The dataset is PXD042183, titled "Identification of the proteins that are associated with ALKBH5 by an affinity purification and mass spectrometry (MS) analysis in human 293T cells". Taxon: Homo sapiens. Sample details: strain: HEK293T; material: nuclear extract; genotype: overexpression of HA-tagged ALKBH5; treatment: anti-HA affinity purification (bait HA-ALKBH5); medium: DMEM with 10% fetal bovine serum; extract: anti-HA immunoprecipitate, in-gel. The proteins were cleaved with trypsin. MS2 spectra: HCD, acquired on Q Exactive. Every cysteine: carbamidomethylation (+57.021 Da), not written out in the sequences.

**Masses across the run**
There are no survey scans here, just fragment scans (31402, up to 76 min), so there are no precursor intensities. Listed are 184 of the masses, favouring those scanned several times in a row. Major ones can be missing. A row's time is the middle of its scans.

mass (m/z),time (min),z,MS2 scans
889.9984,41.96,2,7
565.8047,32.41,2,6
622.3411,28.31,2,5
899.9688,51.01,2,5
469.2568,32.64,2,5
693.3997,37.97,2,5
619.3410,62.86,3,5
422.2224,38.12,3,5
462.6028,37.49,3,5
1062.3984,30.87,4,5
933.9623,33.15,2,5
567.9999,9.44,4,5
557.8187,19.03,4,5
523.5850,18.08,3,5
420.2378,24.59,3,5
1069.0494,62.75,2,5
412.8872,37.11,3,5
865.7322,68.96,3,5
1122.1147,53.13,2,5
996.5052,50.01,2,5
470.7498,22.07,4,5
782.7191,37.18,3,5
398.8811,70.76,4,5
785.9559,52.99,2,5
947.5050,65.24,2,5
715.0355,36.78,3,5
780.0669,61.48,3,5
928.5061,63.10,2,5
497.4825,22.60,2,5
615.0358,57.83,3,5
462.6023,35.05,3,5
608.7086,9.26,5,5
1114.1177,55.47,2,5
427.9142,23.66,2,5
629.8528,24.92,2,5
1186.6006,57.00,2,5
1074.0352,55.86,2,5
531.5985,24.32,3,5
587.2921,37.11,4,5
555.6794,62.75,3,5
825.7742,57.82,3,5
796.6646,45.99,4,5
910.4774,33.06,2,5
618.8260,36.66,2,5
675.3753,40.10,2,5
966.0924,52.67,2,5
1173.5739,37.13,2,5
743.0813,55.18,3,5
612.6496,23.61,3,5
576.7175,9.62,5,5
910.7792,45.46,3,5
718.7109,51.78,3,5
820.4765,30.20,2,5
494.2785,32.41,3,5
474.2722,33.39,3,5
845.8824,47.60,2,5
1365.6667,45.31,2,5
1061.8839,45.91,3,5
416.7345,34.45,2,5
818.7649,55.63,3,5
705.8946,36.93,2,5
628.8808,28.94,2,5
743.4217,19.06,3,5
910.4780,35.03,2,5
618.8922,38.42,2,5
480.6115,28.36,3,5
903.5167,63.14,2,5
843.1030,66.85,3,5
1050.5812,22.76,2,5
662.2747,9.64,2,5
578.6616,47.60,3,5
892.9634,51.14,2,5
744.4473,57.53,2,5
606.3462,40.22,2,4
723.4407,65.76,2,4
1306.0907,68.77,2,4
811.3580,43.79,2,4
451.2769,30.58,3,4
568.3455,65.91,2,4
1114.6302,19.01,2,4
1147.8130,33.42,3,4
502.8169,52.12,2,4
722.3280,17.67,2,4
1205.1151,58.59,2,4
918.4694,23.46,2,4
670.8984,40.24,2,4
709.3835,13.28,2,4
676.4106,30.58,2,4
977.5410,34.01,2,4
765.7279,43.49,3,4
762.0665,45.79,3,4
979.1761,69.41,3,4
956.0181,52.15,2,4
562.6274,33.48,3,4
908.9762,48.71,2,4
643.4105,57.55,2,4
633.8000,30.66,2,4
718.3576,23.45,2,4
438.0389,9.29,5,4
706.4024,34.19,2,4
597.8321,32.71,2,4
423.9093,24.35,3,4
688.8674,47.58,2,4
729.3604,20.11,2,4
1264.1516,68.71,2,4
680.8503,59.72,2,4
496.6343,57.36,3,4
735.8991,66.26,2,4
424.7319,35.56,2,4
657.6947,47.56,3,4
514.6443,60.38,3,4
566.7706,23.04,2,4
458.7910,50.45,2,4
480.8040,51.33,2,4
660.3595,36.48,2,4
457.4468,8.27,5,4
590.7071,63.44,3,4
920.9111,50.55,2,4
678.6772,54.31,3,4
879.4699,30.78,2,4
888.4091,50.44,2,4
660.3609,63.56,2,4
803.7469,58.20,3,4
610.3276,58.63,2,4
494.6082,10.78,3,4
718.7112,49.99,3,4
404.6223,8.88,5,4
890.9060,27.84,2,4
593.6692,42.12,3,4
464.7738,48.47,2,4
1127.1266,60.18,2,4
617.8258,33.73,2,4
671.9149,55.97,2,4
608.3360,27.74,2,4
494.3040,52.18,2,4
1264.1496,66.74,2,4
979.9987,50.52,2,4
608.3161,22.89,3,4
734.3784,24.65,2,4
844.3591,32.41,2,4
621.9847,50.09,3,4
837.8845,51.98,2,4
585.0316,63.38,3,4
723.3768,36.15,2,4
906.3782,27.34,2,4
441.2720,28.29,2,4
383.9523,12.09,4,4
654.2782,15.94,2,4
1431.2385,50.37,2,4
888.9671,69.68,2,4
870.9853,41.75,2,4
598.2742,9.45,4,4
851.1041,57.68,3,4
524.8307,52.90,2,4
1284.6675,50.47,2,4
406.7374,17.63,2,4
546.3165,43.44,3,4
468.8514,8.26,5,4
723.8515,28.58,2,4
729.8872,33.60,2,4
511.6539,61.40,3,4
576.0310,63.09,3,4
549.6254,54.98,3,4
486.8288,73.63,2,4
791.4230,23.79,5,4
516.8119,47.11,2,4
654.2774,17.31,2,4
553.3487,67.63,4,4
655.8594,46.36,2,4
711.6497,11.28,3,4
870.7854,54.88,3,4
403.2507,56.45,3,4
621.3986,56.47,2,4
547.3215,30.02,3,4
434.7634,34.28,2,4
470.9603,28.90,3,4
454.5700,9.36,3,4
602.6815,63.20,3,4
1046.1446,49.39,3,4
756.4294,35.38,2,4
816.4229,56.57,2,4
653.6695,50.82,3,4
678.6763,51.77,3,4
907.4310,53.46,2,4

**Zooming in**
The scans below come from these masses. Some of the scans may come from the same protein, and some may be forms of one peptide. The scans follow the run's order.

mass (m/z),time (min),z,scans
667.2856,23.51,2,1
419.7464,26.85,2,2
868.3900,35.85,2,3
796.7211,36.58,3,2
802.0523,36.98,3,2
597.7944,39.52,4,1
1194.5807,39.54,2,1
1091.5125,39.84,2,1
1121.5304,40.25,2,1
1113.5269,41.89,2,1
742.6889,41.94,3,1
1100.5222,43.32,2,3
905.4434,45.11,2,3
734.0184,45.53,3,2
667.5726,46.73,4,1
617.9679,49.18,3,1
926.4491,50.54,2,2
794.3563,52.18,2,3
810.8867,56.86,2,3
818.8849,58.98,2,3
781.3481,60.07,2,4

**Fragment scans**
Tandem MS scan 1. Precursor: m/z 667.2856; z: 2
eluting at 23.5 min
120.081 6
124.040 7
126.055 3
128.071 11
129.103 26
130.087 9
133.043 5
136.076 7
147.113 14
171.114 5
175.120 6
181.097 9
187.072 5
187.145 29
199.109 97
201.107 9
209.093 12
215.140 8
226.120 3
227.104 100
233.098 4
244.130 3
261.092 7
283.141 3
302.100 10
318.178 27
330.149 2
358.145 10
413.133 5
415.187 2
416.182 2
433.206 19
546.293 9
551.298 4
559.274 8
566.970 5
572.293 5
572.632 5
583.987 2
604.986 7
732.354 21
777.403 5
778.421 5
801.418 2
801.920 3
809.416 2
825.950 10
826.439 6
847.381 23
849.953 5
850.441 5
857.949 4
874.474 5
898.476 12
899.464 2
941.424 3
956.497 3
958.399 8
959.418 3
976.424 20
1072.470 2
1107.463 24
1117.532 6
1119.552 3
Explained peaks:
- b2, 227.104
- a2, 199.109
- y3, 318.178
- y1-H2O, 129.103
- y10, 1107.463
- y8, 847.381
- y7, 732.354
- y9, 976.424
- y4, 433.206
- y1, 147.113
- b2-H2O, 209.093
- a1, 128.071
- b3, 358.145
- EDG internal, 302.100
- y1-NH3, 130.087
- y5, 546.293
- ME internal, 261.092
- GE internal, 187.072
- ME-CO internal, 233.098
- y2-NH3, 244.130
- a3, 330.149
- y4-NH3, 416.182
ID: [+26.0157]-EAMEDGEIDGNK - probable
Protein: Nucleolin (NCL, P19338)

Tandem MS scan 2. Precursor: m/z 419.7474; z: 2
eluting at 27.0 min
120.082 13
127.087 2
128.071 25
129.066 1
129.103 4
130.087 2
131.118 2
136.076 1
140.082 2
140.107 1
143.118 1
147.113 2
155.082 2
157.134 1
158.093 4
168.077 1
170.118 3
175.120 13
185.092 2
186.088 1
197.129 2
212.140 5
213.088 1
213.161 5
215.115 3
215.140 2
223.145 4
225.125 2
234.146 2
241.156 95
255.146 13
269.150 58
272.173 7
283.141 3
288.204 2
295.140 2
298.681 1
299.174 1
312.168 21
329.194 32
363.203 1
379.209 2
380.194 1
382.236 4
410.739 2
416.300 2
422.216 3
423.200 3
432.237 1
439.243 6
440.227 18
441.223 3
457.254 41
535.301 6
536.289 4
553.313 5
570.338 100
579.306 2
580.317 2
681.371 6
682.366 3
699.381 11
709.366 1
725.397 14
Explained peaks:
- y5, 570.338
- a2, 241.156
- b2, 269.150
- y4, 457.254
- y3, 329.194
- y3-NH3, 312.168
- y4-NH3, 440.227
- y2-NH3, 255.146
- y1, 175.120
- y6, 699.381
- y2, 272.173
- y4-H2O, 439.243
- y6-H2O, 681.371
- y5-NH3, 553.313
- y1-NH3, 158.093
- b3, 382.236
- QGP internal, 283.141
- GP internal, 155.082
- GP-CO internal, 127.087
- prec-H2O^2+, 410.739
- LQG internal, 299.174
- b1, 140.107
- QG internal, 186.088
ID: [+26.0157]-LELQGPR - probable
Protein: Nucleolin (NCL, P19338) (or a close relative)

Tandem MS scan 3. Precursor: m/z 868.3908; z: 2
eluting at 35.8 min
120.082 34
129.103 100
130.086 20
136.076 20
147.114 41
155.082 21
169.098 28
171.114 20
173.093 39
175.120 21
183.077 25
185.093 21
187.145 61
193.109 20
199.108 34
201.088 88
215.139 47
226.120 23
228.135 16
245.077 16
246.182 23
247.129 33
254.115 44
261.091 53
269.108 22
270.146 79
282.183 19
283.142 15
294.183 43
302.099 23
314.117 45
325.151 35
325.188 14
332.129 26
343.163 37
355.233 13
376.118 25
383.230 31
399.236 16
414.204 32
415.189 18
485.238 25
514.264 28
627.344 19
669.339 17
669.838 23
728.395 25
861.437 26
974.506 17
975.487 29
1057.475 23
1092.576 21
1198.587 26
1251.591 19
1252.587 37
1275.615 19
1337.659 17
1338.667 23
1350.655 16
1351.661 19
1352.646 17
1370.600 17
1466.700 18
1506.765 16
Explained peaks:
- b2, 201.088
- b3-H2O, 314.117
- a2, 173.093
- y2, 247.129
- b3, 332.129
- y8, 861.437
- b2-H2O, 183.077
- y7-H2O, 728.395
- y12, 1275.615
- y9, 974.506
- b13-H2O, 1370.600
ID: EAMEDGEIDGNKVTLD - probable
Protein: Nucleolin (NCL, P19338)

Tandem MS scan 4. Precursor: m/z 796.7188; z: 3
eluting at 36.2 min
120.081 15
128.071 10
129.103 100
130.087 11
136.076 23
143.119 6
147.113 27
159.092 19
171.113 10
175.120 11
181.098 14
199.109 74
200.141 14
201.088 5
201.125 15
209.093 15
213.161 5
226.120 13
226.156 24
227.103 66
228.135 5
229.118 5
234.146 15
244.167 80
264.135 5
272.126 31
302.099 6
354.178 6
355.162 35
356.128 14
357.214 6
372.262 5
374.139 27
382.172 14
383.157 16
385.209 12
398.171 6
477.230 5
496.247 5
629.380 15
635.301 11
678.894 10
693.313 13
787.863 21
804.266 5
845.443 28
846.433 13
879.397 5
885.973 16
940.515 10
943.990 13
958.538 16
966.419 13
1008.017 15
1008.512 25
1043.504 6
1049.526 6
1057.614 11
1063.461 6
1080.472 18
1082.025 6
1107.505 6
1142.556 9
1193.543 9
Explained peaks:
- y1-H2O, 129.103
- y2, 244.167
- a2, 199.109
- b2, 227.103
- y1, 147.113
- b3, 374.139
- y18^2+ isotope, 1008.512
- y2-H2O, 226.156
- W immonium, 159.092
- y8, 958.538
- y16^2+, 885.973
- b2-H2O, 209.093
- y5, 629.380
- y18^2+, 1008.017
- VT internal, 201.125
- b3-H2O, 356.128
- AK internal, 200.141
- y9, 1057.614
- y1-NH3, 130.087
- y12^2+, 678.894
- a1, 128.071
- EDG internal, 302.099
- ID internal, 229.118
- b7, 804.266
- y3, 372.262
ID: [+26.0157]-EAM[+15.9949]EDGEIDGNKVTLDWAKPK - probable
Protein: Nucleolin (NCL, P19338)

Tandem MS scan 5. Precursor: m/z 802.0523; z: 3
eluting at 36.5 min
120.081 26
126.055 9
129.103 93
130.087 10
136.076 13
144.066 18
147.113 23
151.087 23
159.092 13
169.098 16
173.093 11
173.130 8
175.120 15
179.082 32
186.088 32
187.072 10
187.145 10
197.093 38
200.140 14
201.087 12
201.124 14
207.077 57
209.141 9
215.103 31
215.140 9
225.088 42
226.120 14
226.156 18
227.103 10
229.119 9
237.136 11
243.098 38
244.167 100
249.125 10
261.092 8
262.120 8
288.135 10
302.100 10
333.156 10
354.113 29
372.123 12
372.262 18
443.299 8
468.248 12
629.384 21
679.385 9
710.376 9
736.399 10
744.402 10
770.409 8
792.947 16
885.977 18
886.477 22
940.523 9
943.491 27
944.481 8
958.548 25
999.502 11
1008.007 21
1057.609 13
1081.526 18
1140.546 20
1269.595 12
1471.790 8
Relative to scan 4, this peptide measures about 16.00 Da heavier. Recurring here: that scan's y1, y2, y3, y5, y8, y9, y16^2+ and y18^2+. Moved by the same mass: that scan's b2 to 243.098.
Explained peaks:
- y2, 244.167
- y1-H2O, 129.103
- b2-H2O, 225.088
- b2, 243.098
- a2, 215.103
- y17^2+, 943.491
- y8, 958.548
- y1, 147.113
- y16^2+ isotope, 886.477
- y18^2+, 1008.007
- y5, 629.384
- y16^2+, 885.977
- y2-H2O, 226.156
- y3, 372.262
- a1, 144.066
- y19^2+, 1081.526
- y14^2+, 792.947
- AK internal, 200.140
- VT internal, 201.124
- W immonium, 159.092
- y9, 1057.609
- b3-H2O, 372.123
- y18-NH3^2+, 999.502
- y1-NH3, 130.087
- GE internal, 187.072
- TL-CO internal, 187.145
- EDG internal, 302.100
- y13^2+, 736.399
- y6, 744.402
- y8-H2O, 940.523
- ID internal, 229.119
- TL internal, 215.140
- y13, 1471.790
- y4, 443.299
- VT-CO internal, 173.130
ID: [+42.0106]-EAM[+15.9949]EDGEIDGNKVTLDWAKPK - likely
Protein: Nucleolin (NCL, P19338), if the peptide is right

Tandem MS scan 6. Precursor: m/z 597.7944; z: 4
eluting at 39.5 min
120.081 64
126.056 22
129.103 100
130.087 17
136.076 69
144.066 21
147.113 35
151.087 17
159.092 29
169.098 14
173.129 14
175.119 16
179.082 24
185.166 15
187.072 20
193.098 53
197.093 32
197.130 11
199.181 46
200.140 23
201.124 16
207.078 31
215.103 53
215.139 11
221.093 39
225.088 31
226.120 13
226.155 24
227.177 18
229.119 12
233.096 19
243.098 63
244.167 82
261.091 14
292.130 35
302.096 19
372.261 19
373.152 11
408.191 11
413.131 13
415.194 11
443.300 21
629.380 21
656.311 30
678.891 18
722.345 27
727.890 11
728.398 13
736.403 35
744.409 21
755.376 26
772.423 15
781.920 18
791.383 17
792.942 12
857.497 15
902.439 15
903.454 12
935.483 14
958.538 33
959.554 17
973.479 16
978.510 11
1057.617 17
Same neutral mass as scan 4, in a different charge state, but 3 min later. A modification may sit on another residue here, which would move the fragments between the two sites. Shared peaks include scan 4's y1, y2, y3, y5, y8, y9 and y12^2+.
Explained peaks:
- y1-H2O, 129.103
- y2, 244.167
- b2, 243.098
- a2, 215.103
- y1, 147.113
- y13^2+, 736.403
- y8, 958.538
- b2-H2O, 225.088
- W immonium, 159.092
- y2-H2O, 226.155
- y6, 744.409
- y4, 443.300
- a1, 144.066
- y5, 629.380
- y3, 372.261
- y12^2+, 678.891
- y1-NH3, 130.087
- y9, 1057.617
- y7, 857.497
- y13-NH3^2+ isotope, 728.398
- y14^2+, 792.942
- y13-NH3^2+, 727.890
- DGNK internal, 415.194
- DWA internal, 373.152
ID: [+42.0106]-EAMEDGEIDGNKVTLDWAKPK - probable
Protein: Nucleolin (NCL, P19338)

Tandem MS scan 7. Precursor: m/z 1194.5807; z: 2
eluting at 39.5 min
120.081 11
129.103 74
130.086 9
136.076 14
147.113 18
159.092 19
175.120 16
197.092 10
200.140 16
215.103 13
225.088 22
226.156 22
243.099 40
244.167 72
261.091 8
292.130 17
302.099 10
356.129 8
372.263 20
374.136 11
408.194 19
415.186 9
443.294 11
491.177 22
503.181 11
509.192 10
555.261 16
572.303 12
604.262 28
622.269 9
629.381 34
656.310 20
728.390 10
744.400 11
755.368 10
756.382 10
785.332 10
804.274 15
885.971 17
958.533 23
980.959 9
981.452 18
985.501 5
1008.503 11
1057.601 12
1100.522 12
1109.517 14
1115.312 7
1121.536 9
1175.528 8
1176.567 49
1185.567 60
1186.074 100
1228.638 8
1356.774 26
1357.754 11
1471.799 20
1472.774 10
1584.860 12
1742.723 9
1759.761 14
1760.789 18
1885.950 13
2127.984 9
Same neutral mass as scan 6, at another charge and at about the same time. The peaks in common include that scan's y1, y2, y3, y4, y5, y6, y8 and y9.
Explained peaks:
- prec-NH3^2+, 1186.074
- y1-H2O, 129.103
- y2, 244.167
- prec-H2O^2+, 1185.567
- b2, 243.099
- y5, 629.381
- y12, 1356.774
- y8, 958.533
- y2-H2O, 226.156
- b2-H2O, 225.088
- y3, 372.263
- y13, 1471.799
- W immonium, 159.092
- y1, 147.113
- y16^2+, 885.971
- AK internal, 200.140
- b7, 804.274
- b16, 1759.761
- a2, 215.103
- y17, 1885.950
- y20-NH3^2+, 1100.522
- y9, 1057.601
- y14, 1584.860
- b3, 374.136
- y6, 744.400
- b4, 503.181
- y4, 443.294
- EDG internal, 302.099
- b19-NH3, 2127.984
- b16-NH3, 1742.723
- b20^2+, 1121.536
- DGEI internal, 415.186
- y1-NH3, 130.086
- b3-H2O, 356.129
- ME internal, 261.091
ID: [+42.0106]-EAMEDGEIDGNKVTLDWAKPK - probable
Protein: Nucleolin (NCL, P19338)

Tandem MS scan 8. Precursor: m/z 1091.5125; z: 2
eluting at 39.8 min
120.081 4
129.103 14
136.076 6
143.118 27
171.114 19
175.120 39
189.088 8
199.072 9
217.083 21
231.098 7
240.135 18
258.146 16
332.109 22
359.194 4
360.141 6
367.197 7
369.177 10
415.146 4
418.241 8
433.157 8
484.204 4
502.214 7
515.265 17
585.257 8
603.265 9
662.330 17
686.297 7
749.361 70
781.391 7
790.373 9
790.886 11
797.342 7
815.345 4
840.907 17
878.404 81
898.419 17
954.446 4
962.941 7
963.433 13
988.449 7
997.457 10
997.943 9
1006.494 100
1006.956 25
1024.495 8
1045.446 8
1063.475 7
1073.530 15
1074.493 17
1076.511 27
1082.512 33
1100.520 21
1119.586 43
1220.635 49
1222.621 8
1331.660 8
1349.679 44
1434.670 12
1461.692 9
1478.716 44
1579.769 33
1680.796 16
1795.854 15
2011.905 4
Explained peaks:
- y9, 1006.494
- y8, 878.404
- y7, 749.361
- y11, 1220.635
- y12, 1349.679
- y13, 1478.716
- y10, 1119.586
- y1, 175.120
- prec-H2O^2+, 1082.512
- y14, 1579.769
- a2, 143.118
- SED internal, 332.109
- SE internal, 217.083
- b2, 171.114
- b3-H2O, 240.135
- y15^2+, 840.907
- y16^2+, 898.419
- y5, 515.265
- y6, 662.330
- b3, 258.146
- y15, 1680.796
- y16, 1795.854
- y18-H2O^2+, 997.457
- b4-H2O, 369.177
- SE-H2O internal, 199.072
- y14^2+, 790.373
- y18-NH3^2+, 997.943
- b6, 603.265
- y13-NH3, 1461.692
- b10-H2O, 1045.446
- y4, 418.241
- SE-CO internal, 189.088
- b6-H2O, 585.257
- y12-H2O, 1331.660
- SEDT internal, 433.157
- y17^2+, 962.941
- TE internal, 231.098
- b5, 502.214
- y14-H2O^2+, 781.391
- b7-H2O, 686.297
- TEE internal, 360.141
- b5-H2O, 484.204
- y18, 2011.905
- b8-H2O, 815.345
- F immonium, 120.081
- y17-NH3^2+, 954.446
ID: GLSEDTTEETLKESFD[-18.0106]GSVR - probable
Protein: Nucleolin (NCL, P19338)

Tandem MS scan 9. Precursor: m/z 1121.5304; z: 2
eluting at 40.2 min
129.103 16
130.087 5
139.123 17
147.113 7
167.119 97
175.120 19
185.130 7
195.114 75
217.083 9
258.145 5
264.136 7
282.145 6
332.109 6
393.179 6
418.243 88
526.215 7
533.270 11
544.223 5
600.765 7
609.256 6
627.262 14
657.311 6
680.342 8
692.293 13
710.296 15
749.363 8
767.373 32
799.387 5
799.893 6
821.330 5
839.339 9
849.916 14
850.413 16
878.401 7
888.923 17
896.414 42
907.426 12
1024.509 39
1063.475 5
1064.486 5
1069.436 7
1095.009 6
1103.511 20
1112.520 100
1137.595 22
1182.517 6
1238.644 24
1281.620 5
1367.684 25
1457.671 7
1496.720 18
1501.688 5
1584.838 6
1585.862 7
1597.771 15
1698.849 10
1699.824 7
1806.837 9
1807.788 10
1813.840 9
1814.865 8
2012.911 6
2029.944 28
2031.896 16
Explained peaks:
- prec-H2O^2+, 1112.520
- y4, 418.243
- b2-H2O, 195.114
- y8, 896.414
- y9, 1024.509
- y7, 767.373
- y18, 2029.944
- y12, 1367.684
- y11, 1238.644
- y10, 1137.595
- y1, 175.120
- y13, 1496.720
- y15^2+ isotope, 850.413
- y14, 1597.771
- y15^2+, 849.916
- b6-H2O, 627.262
- y16^2+, 907.426
- y5, 533.270
- b16-NH3, 1807.788
- y16, 1813.840
- SE internal, 217.083
- y6, 680.342
- y7-H2O, 749.363
- y8-H2O, 878.401
- b5-H2O, 526.215
- b13-H2O, 1457.671
- a2, 185.130
- b3-H2O, 282.145
- SED internal, 332.109
- y18-NH3, 2012.911
- y14^2+ isotope, 799.893
- y14^2+, 799.387
- b5, 544.223
- KE internal, 258.145
ID: [+42.0106]-GLSEDTTEETLKESFDGSVR - possible
Protein: Nucleolin (NCL, P19338), if the peptide is right

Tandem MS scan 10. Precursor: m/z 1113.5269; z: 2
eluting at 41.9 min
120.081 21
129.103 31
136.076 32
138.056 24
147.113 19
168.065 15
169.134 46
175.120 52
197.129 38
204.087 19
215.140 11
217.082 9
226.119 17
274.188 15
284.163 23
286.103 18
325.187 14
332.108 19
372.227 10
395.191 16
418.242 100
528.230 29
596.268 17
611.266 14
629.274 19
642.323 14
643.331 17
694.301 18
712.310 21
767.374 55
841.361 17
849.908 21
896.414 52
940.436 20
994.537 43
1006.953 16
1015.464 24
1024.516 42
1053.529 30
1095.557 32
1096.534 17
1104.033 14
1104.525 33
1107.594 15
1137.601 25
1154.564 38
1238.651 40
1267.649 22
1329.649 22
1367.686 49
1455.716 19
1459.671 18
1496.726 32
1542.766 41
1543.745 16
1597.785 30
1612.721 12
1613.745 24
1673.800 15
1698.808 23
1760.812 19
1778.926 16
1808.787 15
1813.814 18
Explained peaks:
- y4, 418.242
- y7, 767.374
- y8, 896.414
- y1, 175.120
- y12, 1367.686
- a2, 169.134
- y9, 1024.516
- y11, 1238.651
- b2, 197.129
- prec-H2O^2+, 1104.525
- y13, 1496.726
- y14, 1597.785
- b5, 528.230
- y10, 1137.601
- y18^2+, 1015.464
- b3, 284.163
- y15, 1698.808
- F immonium, 120.081
- y15^2+, 849.908
- b7-H2O, 712.310
- b6, 629.274
- SED internal, 332.108
- y16, 1813.814
- b13, 1459.671
- b8-H2O, 841.361
- y18-NH3^2+, 1006.953
- b4-H2O, 395.191
- y2, 274.188
- b16, 1808.787
- b6-H2O, 611.266
- TL internal, 215.140
- SE internal, 217.082
ID: [+26.0157]-GLSEDTTEETLKESFDGSVR - probable
Protein: Nucleolin (NCL, P19338)

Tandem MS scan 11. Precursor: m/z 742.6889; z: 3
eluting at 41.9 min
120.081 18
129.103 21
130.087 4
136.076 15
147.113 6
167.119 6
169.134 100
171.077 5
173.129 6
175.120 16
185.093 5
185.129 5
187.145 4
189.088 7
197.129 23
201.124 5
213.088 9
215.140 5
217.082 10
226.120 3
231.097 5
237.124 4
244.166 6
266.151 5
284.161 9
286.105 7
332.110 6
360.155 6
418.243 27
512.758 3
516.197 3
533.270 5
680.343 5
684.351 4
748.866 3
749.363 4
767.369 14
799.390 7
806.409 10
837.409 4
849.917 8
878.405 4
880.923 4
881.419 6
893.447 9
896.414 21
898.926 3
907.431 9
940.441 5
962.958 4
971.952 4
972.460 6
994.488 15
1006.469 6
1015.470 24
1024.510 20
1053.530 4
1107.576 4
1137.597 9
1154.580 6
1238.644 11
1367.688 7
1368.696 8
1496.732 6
Same neutral mass as scan 10, in a different charge state and at about the same time. Shared peaks include scan 10's y8, y9, y10, y11, y12, y13, y15^2+ and y18^2+.
Explained peaks:
- a2, 169.134
- y4, 418.243
- y18^2+, 1015.470
- b2, 197.129
- y8, 896.414
- y9, 1024.510
- F immonium, 120.081
- y1, 175.120
- y7, 767.369
- y11, 1238.644
- SE internal, 217.082
- b3, 284.161
- y10, 1137.597
- y16^2+, 907.431
- TE-H2O internal, 213.088
- y15^2+, 849.917
- y12 isotope, 1368.696
- y14^2+, 799.390
- y12, 1367.688
- SE-CO internal, 189.088
- SED internal, 332.110
- LS-CO internal, 173.129
- y17^2+ isotope, 972.460
- y18-H2O^2+, 1006.469
- y13, 1496.732
- LS internal, 201.124
- b3-H2O, 266.151
- y5, 533.270
- y6, 680.343
- TE internal, 231.097
- TL internal, 215.140
- y17^2+, 971.952
- y8-H2O, 878.405
- y7-H2O, 749.363
- TL-CO internal, 187.145
- y12^2+, 684.351
- y13^2+, 748.866
- y16-NH3^2+, 898.926
- y9^2+, 512.758
ID: [+26.0157]-GLSEDTTEETLKESFDGSVR - likely
Protein: Nucleolin (NCL, P19338), if the peptide is right

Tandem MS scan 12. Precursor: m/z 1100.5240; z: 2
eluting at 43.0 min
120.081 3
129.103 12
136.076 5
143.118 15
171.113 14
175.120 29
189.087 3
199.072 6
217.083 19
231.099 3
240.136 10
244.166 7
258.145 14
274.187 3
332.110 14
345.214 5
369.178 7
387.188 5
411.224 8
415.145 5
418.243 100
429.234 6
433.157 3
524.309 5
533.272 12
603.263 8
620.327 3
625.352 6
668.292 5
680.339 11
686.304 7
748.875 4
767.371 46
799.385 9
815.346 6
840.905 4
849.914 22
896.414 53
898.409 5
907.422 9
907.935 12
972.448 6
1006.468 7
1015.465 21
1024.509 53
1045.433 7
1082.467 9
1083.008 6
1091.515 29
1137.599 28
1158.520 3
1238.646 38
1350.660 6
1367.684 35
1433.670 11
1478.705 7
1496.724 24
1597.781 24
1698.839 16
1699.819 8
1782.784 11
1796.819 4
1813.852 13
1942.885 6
Against scan 8, this peptide measures about 18.02 Da heavier. Recurring here: that scan's b2, b3, b6, y1 and y4. Moved by the same mass: scan 8's y6 to 680.339, y7 to 767.371, y8 to 896.414, y9 to 1024.509, y10 to 1137.599.
Explained peaks:
- y4, 418.243
- y9, 1024.509
- y8, 896.414
- y7, 767.371
- y11, 1238.646
- y12, 1367.684
- y1, 175.120
- prec-H2O^2+, 1091.515
- y10, 1137.599
- y13, 1496.724
- y14, 1597.781
- y15^2+, 849.914
- y18^2+, 1015.465
- SE internal, 217.083
- y15, 1698.839
- a2, 143.118
- b2, 171.113
- SED internal, 332.110
- b3, 258.145
- y16, 1813.852
- y5, 533.272
- y6, 680.339
- b16, 1782.784
- b13, 1433.670
- b3-H2O, 240.136
- y16^2+, 907.422
- y14^2+, 799.385
- b6, 603.263
- y18-H2O^2+, 1006.468
- b7-H2O, 686.304
- b10-H2O, 1045.433
- b4-H2O, 369.178
- y13-H2O, 1478.705
- SE-H2O internal, 199.072
- y12-NH3, 1350.660
- b8-H2O, 815.346
- y17, 1942.885
- b4, 387.188
- y13^2+, 748.875
- y15-H2O^2+, 840.905
- y16-NH3, 1796.819
- y2, 274.187
- F immonium, 120.081
- SEDT internal, 433.157
- b11-H2O, 1158.520
- TE internal, 231.099
- SE-CO internal, 189.087
ID: GLSEDTTEETLKESFDGSVR - confident
Protein: Nucleolin (NCL, P19338)

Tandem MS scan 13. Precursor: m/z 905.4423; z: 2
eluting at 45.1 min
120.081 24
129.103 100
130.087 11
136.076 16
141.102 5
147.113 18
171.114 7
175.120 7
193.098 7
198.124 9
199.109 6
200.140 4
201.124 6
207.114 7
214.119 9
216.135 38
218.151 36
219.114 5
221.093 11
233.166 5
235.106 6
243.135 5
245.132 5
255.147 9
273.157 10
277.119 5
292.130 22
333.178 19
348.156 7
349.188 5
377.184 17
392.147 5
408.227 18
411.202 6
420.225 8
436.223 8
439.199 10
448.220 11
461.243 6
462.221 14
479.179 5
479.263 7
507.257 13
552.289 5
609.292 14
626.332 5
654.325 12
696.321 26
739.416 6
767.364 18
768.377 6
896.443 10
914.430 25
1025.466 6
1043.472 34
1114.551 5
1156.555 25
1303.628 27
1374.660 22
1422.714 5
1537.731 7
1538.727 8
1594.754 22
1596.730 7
Explained peaks:
- y1-H2O, 129.103
- b2, 216.135
- y2, 218.151
- y9, 1043.472
- y11, 1303.628
- y6, 696.321
- y10, 1156.555
- y8, 914.430
- F immonium, 120.081
- y12, 1374.660
- y14, 1594.754
- GYA internal, 292.130
- y3, 333.178
- y1, 147.113
- y7, 767.364
- a4, 408.227
- Y immonium, 136.076
- y5, 609.292
- y4, 462.221
- b5, 507.257
- b6, 654.325
- y1-NH3, 130.087
- GY internal, 221.093
- GYAF internal, 439.199
- b3, 273.157
- b2-H2O, 198.124
- b3-H2O, 255.147
- KGYA internal, 420.225
- b4, 436.223
- y13 isotope, 1538.727
- a5, 479.263
- y13, 1537.731
- EFA internal, 348.156
- GY-CO internal, 193.098
- YA-CO internal, 207.114
- YA internal, 235.106
- y9-H2O, 1025.466
- AFIE internal, 461.243
- y2-NH3, 201.124
- b2-NH3, 199.109
- FED internal, 392.147
- KGY internal, 349.188
- IE internal, 243.135
- EF internal, 277.119
- b10, 1114.551
- a6, 626.332
- AF internal, 219.114
- SFED internal, 479.179
- y2-H2O, 200.140
ID: SKGYAFIEFASFEDAK - confident
Protein: Nucleolin (NCL, P19338)

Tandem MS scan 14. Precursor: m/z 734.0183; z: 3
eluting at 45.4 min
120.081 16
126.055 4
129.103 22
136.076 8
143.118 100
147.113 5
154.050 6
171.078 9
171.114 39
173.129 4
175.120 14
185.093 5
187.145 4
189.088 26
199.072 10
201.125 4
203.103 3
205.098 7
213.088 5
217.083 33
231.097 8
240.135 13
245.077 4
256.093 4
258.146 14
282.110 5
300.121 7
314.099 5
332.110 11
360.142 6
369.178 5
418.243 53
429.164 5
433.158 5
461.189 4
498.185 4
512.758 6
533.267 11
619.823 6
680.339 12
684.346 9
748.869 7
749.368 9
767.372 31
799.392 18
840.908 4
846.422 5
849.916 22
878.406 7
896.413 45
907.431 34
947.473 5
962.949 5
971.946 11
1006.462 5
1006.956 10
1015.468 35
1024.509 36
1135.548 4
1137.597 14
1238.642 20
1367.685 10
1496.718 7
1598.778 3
Same neutral mass as scan 12, at another charge, but 2 min later. The peaks in common include that scan's y11, y12, y13, y13^2+, y14^2+, y15^2+, y16^2+ and y18^2+.
Explained peaks:
- a2, 143.118
- y4, 418.243
- y8, 896.413
- b2, 171.114
- y9, 1024.509
- y18^2+, 1015.468
- y16^2+, 907.431
- SE internal, 217.083
- y7, 767.372
- SE-CO internal, 189.088
- y15^2+, 849.916
- y11, 1238.642
- y14^2+, 799.392
- F immonium, 120.081
- y1, 175.120
- y10, 1137.597
- b3, 258.146
- b3-H2O, 240.135
- y6, 680.339
- y5, 533.267
- y17^2+, 971.946
- SED internal, 332.110
- y12, 1367.685
- SE-H2O internal, 199.072
- y18-NH3^2+, 1006.956
- y12^2+, 684.346
- y13^2+ isotope, 749.368
- TE internal, 231.097
- y13^2+, 748.869
- y8-H2O, 878.406
- y13, 1496.718
- y9^2+, 512.758
- y11^2+, 619.823
- TEE internal, 360.142
- TE-H2O internal, 213.088
- y17-H2O^2+, 962.949
- y18-H2O^2+, 1006.462
- SEDT internal, 433.158
- TT-H2O internal, 185.093
- SED-H2O internal, 314.099
- b4-H2O, 369.178
- ED internal, 245.077
- y15-H2O^2+, 840.908
- LS internal, 201.125
- TTEE internal, 461.189
- LS-CO internal, 173.129
- TT internal, 203.103
ID: GLSEDTTEETLKESFDGSVR - confident
Protein: Nucleolin (NCL, P19338)

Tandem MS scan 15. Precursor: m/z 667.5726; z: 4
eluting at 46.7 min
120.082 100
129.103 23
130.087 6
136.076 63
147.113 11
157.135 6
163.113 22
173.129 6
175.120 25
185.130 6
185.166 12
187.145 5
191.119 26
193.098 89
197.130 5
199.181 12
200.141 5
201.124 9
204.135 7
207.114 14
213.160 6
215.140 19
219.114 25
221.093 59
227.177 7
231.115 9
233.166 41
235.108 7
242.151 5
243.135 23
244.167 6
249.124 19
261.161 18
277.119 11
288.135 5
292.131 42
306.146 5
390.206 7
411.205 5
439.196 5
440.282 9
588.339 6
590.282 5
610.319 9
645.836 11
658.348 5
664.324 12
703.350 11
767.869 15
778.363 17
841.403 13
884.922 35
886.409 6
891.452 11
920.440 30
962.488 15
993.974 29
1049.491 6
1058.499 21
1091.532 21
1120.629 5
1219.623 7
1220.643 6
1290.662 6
Explained peaks:
- F immonium, 120.082
- y4^3+, 193.098
- Y immonium, 136.076
- b2, 221.093
- b3, 292.131
- FI-CO internal, 233.166
- y15^2+, 884.922
- y16^2+, 920.440
- y17^2+, 993.974
- AF-CO internal, 191.119
- AF internal, 219.114
- y1, 175.120
- IE internal, 243.135
- y18^2+, 1058.499
- y9, 1091.532
- IE-CO internal, 215.140
- EF-CO internal, 249.124
- FI internal, 261.161
- y6, 778.363
- y8, 962.488
- y13^2+, 767.869
- YA-CO internal, 207.114
- y14^2+, 841.403
- y5, 664.324
- y7, 891.452
- y12^2+, 703.350
- y11^2+, 645.836
- EF internal, 277.119
- y10^2+, 610.319
- FIE internal, 390.206
- YA internal, 235.108
- y10, 1219.623
- AL internal, 185.130
- AL-CO internal, 157.135
- y11, 1290.662
- y18-H2O^2+, 1049.491
- b4, 439.196
- y15^3+, 590.282
- AK internal, 200.141
- a4, 411.205
- FAS internal, 306.146
- FAS-H2O internal, 288.135
ID: GYAFIEFASFEDAKEALNSCNKR - confident
Protein: Nucleolin (NCL, P19338)

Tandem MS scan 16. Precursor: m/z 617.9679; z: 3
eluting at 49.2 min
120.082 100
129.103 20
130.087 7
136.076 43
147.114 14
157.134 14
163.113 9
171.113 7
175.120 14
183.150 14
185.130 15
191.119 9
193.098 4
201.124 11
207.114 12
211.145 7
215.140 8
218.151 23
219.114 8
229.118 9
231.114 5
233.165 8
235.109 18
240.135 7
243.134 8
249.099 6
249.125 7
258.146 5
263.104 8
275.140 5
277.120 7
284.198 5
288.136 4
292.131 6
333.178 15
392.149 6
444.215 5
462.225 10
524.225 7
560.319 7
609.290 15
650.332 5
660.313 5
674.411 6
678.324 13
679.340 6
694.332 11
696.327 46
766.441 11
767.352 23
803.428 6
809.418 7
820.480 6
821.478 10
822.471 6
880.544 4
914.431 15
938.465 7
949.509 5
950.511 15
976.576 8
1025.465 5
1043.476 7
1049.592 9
Compared with scan 13, this peptide measures about 42.01 Da heavier. Recurring here: that scan's y1, y2, y3, y4, y5, y8 and y9. Moved by the same mass: that scan's b2 to 258.146.
Explained peaks:
- F immonium, 120.082
- Y immonium, 136.076
- y2, 218.151
- y1-H2O, 129.103
- YA internal, 235.109
- y3, 333.178
- y5, 609.290
- y8, 914.431
- y1, 147.114
- b6-H2O, 678.324
- YA-CO internal, 207.114
- y2-NH3, 201.124
- y4, 462.225
- AF-CO internal, 191.119
- AF internal, 219.114
- IE internal, 243.134
- IE-CO internal, 215.140
- b8, 938.465
- y1-NH3, 130.087
- EF-CO internal, 249.125
- b2-H2O, 240.135
- b7, 809.418
- EF internal, 277.120
- y9, 1043.476
- FED internal, 392.149
- GYA internal, 292.131
- y4-H2O, 444.215
- b5^2+, 275.140
- b2, 258.146
- y9-H2O, 1025.465
ID: [+42.0106]-SKGYAFIEFASFEDAK - probable
Protein: Nucleolin (NCL, P19338)

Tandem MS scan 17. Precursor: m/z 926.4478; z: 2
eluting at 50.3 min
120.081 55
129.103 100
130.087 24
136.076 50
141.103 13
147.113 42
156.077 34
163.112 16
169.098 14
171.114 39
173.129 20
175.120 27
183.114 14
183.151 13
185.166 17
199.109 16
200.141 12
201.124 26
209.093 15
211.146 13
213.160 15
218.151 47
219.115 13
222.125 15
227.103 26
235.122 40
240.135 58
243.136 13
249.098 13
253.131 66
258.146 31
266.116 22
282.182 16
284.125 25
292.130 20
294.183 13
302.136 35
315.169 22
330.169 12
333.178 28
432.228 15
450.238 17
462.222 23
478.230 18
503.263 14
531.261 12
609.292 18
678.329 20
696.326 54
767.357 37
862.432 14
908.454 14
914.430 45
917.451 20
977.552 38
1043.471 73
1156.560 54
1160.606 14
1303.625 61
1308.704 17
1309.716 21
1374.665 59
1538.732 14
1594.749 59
Same neutral mass as scan 16, at another charge. Recurring here: that scan's b2, y1, y2, y3, y4, y5, y8 and y9.
Explained peaks:
- y1-H2O, 129.103
- y9, 1043.471
- y11, 1303.625
- y14, 1594.749
- y12, 1374.665
- b2-H2O, 240.135
- F immonium, 120.081
- b10, 1156.560
- Y immonium, 136.076
- y2, 218.151
- y8, 914.430
- y1, 147.113
- y7, 767.357
- b2, 258.146
- y3, 333.178
- y2-NH3, 201.124
- y1-NH3, 130.087
- y4, 462.222
- b3, 315.169
- GYA internal, 292.130
- prec-H2O^2+, 917.451
- b6-H2O, 678.329
- y5, 609.292
- b4, 478.230
- a4, 450.238
- IE internal, 243.136
- AF internal, 219.115
- y2-H2O, 200.141
- b5-H2O, 531.261
ID: [+42.0106]-SKGYAFIEFASFEDAK - probable
Protein: Nucleolin (NCL, P19338)

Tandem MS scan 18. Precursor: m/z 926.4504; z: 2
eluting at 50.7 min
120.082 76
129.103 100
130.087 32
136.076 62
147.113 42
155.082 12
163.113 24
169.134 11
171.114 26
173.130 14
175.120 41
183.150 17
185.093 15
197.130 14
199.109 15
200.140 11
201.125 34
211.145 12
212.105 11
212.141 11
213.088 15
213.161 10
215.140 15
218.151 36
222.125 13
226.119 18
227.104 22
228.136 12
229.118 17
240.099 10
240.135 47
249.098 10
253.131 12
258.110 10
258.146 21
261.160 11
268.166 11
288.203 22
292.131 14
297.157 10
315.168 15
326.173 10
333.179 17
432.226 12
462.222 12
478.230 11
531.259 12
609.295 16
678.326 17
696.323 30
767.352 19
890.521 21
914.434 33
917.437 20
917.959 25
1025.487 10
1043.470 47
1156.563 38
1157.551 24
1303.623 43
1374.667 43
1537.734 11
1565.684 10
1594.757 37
Same neutral mass as scan 16, at another charge, but 2 min later. The peaks in common include scan 16's b2, y1, y2, y3, y4, y5, y8 and y9.
Explained peaks:
- y1-H2O, 129.103
- F immonium, 120.082
- Y immonium, 136.076
- b2-H2O, 240.135
- y9, 1043.470
- y11, 1303.623
- y12, 1374.667
- y1, 147.113
- b10, 1156.563
- y14, 1594.757
- y2, 218.151
- y2-NH3, 201.125
- y8, 914.434
- y1-NH3, 130.087
- b2, 258.146
- prec-H2O^2+, 917.437
- y7, 767.352
- y3, 333.179
- b6-H2O, 678.326
- y5, 609.295
- b3, 315.168
- GYA internal, 292.131
- y4, 462.222
- b5-H2O, 531.259
- y2-H2O, 200.140
- b4, 478.230
- FI internal, 261.160
- y13, 1537.734
- b3-H2O, 297.157
ID: [+42.0106]-SKGYAFIEFASFEDAK - probable
Protein: Nucleolin (NCL, P19338)

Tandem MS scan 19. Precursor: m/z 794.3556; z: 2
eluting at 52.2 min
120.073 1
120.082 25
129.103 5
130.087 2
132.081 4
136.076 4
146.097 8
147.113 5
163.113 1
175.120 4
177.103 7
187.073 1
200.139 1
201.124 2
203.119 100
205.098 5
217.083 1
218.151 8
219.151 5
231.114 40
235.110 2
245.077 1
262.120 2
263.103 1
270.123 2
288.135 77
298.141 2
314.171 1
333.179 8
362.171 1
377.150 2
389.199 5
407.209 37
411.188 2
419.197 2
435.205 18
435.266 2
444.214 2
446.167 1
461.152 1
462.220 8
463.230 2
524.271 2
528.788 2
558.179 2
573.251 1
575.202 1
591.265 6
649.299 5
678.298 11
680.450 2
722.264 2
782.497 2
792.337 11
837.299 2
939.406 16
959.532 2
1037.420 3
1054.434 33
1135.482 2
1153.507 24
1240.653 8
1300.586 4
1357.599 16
Explained peaks:
- a2, 203.119
- b3, 288.135
- b2, 231.114
- a4, 407.209
- y9, 1054.434
- F immonium, 120.082
- y10, 1153.507
- b4, 435.205
- y12, 1357.599
- y8, 939.406
- y7, 792.337
- y6, 678.298
- y3, 333.179
- y4, 462.220
- y2, 218.151
- FG-CO internal, 177.103
- y5, 591.265
- y1, 147.113
- y1-H2O, 129.103
- FG internal, 205.098
- b6, 649.299
- y11, 1300.586
- y9-NH3, 1037.420
- y1-NH3, 130.087
- FN internal, 262.120
- y10-H2O, 1135.482
- y2-NH3, 201.124
- DF-CO internal, 235.110
- DFN internal, 377.150
- y4-H2O, 444.214
- b3-H2O, 270.123
- GFVD internal, 419.197
- y5-H2O, 573.251
- SEED internal, 461.152
- FVD internal, 362.171
- DF internal, 263.103
- SE internal, 217.083
- DA internal, 187.073
- y2-H2O, 200.139
- ED internal, 245.077
ID: [+26.0157]-GFGFVDFNSEEDAK - probable
Protein: Nucleolin (NCL, P19338)

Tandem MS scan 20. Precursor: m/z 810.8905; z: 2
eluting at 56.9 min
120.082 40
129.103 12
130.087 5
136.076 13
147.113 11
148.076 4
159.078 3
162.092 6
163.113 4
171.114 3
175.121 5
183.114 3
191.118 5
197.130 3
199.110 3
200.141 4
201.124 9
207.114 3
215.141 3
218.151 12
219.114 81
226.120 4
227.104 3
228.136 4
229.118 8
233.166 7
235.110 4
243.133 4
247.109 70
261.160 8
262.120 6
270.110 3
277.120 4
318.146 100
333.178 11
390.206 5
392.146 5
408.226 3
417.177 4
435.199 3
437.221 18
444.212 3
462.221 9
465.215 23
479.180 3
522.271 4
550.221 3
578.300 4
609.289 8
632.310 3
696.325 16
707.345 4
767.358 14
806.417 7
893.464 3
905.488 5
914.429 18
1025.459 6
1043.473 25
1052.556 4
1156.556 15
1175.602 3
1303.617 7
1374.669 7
Compared with scan 13, the neutral mass is about 189.10 Da lighter. Shared peaks include scan 13's y5, y6, y7, y8, y9, y10, y11 and y12. Moved by the same mass: scan 13's b5 to 318.146 (b3 here), b6 to 465.215 (b4 here).
Explained peaks:
- b3, 318.146
- a2, 219.114
- b2, 247.109
- F immonium, 120.082
- y9, 1043.473
- b4, 465.215
- y8, 914.429
- a4, 437.221
- y6, 696.325
- y10, 1156.556
- y7, 767.358
- Y immonium, 136.076
- y2, 218.151
- y1-H2O, 129.103
- y1, 147.113
- y3, 333.178
- y4, 462.221
- y2-NH3, 201.124
- y5, 609.289
- FI internal, 261.160
- y11, 1303.617
- FI-CO internal, 233.166
- y12, 1374.669
- y9-H2O, 1025.459
- y1-NH3, 130.087
- FED internal, 392.146
- FIE internal, 390.206
- EF internal, 277.120
- IE internal, 243.133
- b5, 578.300
- YA internal, 235.110
- y2-H2O, 200.141
- b6, 707.345
- IE-CO internal, 215.141
- SFED internal, 479.180
- AS internal, 159.078
- y4-H2O, 444.212
- YA-CO internal, 207.114
ID: [+26.0157]-GYAFIEFASFEDAK - probable
Protein: Nucleolin (NCL, P19338)

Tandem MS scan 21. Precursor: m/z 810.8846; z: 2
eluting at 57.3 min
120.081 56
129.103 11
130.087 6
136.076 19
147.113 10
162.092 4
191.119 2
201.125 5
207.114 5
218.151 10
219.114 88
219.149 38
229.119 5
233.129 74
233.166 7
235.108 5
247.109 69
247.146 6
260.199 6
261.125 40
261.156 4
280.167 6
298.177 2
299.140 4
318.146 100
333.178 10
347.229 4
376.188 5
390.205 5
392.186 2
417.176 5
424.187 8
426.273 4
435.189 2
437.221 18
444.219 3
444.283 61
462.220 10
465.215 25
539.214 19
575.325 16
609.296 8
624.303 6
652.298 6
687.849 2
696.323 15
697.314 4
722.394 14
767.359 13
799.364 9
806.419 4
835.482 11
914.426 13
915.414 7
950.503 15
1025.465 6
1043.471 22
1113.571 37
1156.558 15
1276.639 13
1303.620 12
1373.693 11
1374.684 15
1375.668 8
Same precursor as scan 20 and at about the same time. The peaks in common include scan 20's y4, y5, y6, y7, y8, y9, y10 and y11.
Explained peaks:
- b3, 318.146
- a2, 219.114
- b2, 247.109
- F immonium, 120.081
- b4, 465.215
- y9, 1043.471
- Y immonium, 136.076
- a4, 437.221
- y6, 696.323
- y10, 1156.558
- y8, 914.426
- y7, 767.359
- y11, 1303.620
- y1-H2O, 129.103
- y2, 218.151
- y1, 147.113
- y3, 333.178
- y4, 462.220
- y5, 609.296
- y9-H2O, 1025.465
- y1-NH3, 130.087
- y2-NH3, 201.125
- YA-CO internal, 207.114
- YA internal, 235.108
- FIE internal, 390.205
- EFAS internal, 435.189
ID: [+26.0157]-GYAFIEFASFEDAK - probable
Protein: Nucleolin (NCL, P19338)

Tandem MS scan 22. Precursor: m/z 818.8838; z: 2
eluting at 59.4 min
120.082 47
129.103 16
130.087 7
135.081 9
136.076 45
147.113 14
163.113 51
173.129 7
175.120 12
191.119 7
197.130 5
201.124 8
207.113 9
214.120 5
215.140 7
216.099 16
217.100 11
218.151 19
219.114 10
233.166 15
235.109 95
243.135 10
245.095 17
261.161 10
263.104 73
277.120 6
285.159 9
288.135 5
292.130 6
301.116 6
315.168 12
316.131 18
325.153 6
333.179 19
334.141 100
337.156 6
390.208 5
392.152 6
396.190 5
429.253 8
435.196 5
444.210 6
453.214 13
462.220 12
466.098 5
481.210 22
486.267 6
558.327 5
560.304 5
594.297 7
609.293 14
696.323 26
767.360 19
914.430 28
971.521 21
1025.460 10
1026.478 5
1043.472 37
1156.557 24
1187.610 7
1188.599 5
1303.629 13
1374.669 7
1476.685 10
Compared with scan 17, this peptide measures about 215.13 Da lighter. Shared peaks include that scan's y3, y4, y5, y7, y8, y9, y11 and y12. Moved by the same mass: that scan's b4 to 263.104 (b2 here).
Explained peaks:
- b3, 334.141
- a2, 235.109
- b2, 263.104
- F immonium, 120.082
- Y immonium, 136.076
- y9, 1043.472
- y8, 914.430
- y6, 696.323
- y10, 1156.557
- b4, 481.210
- y2, 218.151
- y3, 333.179
- y7, 767.360
- b3-H2O, 316.131
- b2-H2O, 245.095
- y1-H2O, 129.103
- FI-CO internal, 233.166
- y1, 147.113
- y5, 609.293
- y11, 1303.629
- a4, 453.214
- y3-H2O, 315.168
- y4, 462.220
- FI internal, 261.161
- AF internal, 219.114
- y9-H2O, 1025.460
- IE internal, 243.135
- y2-NH3, 201.124
- y12, 1374.669
- y1-NH3, 130.087
- IE-CO internal, 215.140
- AF-CO internal, 191.119
- b5, 594.297
- EF internal, 277.120
- y4-H2O, 444.210
ID: [+42.0106]-GYAFIEFASFEDAK - likely
Protein: Nucleolin (NCL, P19338), if the peptide is right

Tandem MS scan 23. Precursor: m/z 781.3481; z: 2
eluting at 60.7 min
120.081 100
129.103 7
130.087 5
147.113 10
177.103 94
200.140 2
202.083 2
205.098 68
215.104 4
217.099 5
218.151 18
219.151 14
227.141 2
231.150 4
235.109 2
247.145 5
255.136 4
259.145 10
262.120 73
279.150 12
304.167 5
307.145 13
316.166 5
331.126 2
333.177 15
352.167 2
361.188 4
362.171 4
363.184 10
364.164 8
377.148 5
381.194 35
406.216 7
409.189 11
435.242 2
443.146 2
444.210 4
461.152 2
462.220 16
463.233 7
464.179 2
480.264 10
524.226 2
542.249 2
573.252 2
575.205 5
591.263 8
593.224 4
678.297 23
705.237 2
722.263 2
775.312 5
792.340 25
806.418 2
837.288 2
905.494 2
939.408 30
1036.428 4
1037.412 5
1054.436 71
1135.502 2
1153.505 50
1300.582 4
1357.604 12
Relative to scan 19, this peptide measures about 26.01 Da lighter. Recurring here: that scan's y5, y6, y7, y8, y9, y10, y11 and y12. Moved by the same mass: scan 19's b2 to 205.098, b3 to 262.120, b4 to 409.189.
Explained peaks:
- F immonium, 120.081
- a2, 177.103
- b3, 262.120
- y9, 1054.436
- b2, 205.098
- y10, 1153.505
- a4, 381.194
- y8, 939.408
- y7, 792.340
- y6, 678.297
- y2, 218.151
- y4, 462.220
- y3, 333.177
- FV-CO internal, 219.151
- y12, 1357.604
- b4, 409.189
- y1, 147.113
- y5, 591.263
- y1-H2O, 129.103
- y1-NH3, 130.087
- y7-NH3, 775.312
- y9-NH3, 1037.412
- DFN internal, 377.148
- FV internal, 247.145
- GFV internal, 304.167
- y11, 1300.582
- y9-H2O, 1036.428
- FVD internal, 362.171
- y4-H2O, 444.210
- VD internal, 215.104
- y2-H2O, 200.140
- NSE internal, 331.126
- DFNS internal, 464.179
- SEED internal, 461.152
- FGF internal, 352.167
- y5-H2O, 573.252
- NS internal, 202.083
- y10-H2O, 1135.502
ID: GFGFVDFNSEEDAK - confident
Protein: Nucleolin (NCL, P19338)

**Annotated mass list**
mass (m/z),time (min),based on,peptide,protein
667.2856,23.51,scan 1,[+26.0157]-EAMEDGEIDGNK,NCL
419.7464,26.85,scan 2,[+26.0157]-LELQGPR,NCL (or a close relative)
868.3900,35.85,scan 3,EAMEDGEIDGNKVTLD,NCL
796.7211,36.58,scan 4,[+26.0157]-EAM[+15.9949]EDGEIDGNKVTLDWAKPK,NCL
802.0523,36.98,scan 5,[+42.0106]-EAM[+15.9949]EDGEIDGNKVTLDWAKPK (uncertain),"NCL, if the peptide is right"
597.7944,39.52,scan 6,[+42.0106]-EAMEDGEIDGNKVTLDWAKPK,NCL
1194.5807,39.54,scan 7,[+42.0106]-EAMEDGEIDGNKVTLDWAKPK,NCL
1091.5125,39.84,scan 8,GLSEDTTEETLKESFD[-18.0106]GSVR,NCL
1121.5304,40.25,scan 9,[+42.0106]-GLSEDTTEETLKESFDGSVR (uncertain),"NCL, if the peptide is right"
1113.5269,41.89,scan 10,[+26.0157]-GLSEDTTEETLKESFDGSVR,NCL
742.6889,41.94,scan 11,[+26.0157]-GLSEDTTEETLKESFDGSVR (uncertain),"NCL, if the peptide is right"
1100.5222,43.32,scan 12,GLSEDTTEETLKESFDGSVR,NCL
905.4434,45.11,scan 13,SKGYAFIEFASFEDAK,NCL
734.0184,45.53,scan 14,GLSEDTTEETLKESFDGSVR,NCL
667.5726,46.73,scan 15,GYAFIEFASFEDAKEALNSCNKR,NCL
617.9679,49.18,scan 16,[+42.0106]-SKGYAFIEFASFEDAK,NCL
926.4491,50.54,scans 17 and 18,[+42.0106]-SKGYAFIEFASFEDAK,NCL
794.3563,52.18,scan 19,[+26.0157]-GFGFVDFNSEEDAK,NCL
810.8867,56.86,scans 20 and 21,[+26.0157]-GYAFIEFASFEDAK,NCL
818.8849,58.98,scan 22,[+42.0106]-GYAFIEFASFEDAK (uncertain),"NCL, if the peptide is right"
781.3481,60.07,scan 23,GFGFVDFNSEEDAK,NCL

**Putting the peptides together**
- Scans 1, 2, 3, 4, 6, 7, 8, 10, 12, 13, 14, 15, 16, 17, 18, 19, 20, 21 and 23: 9 peptides of Nucleolin (NCL, P19338). These scans cover residues 522-546, 555-561, 578-597, 611-624 and 628-648 of its 710 residues. 1 of the peptides could also come from a close relative. Scans 5, 9, 11 and 22 may belong here too.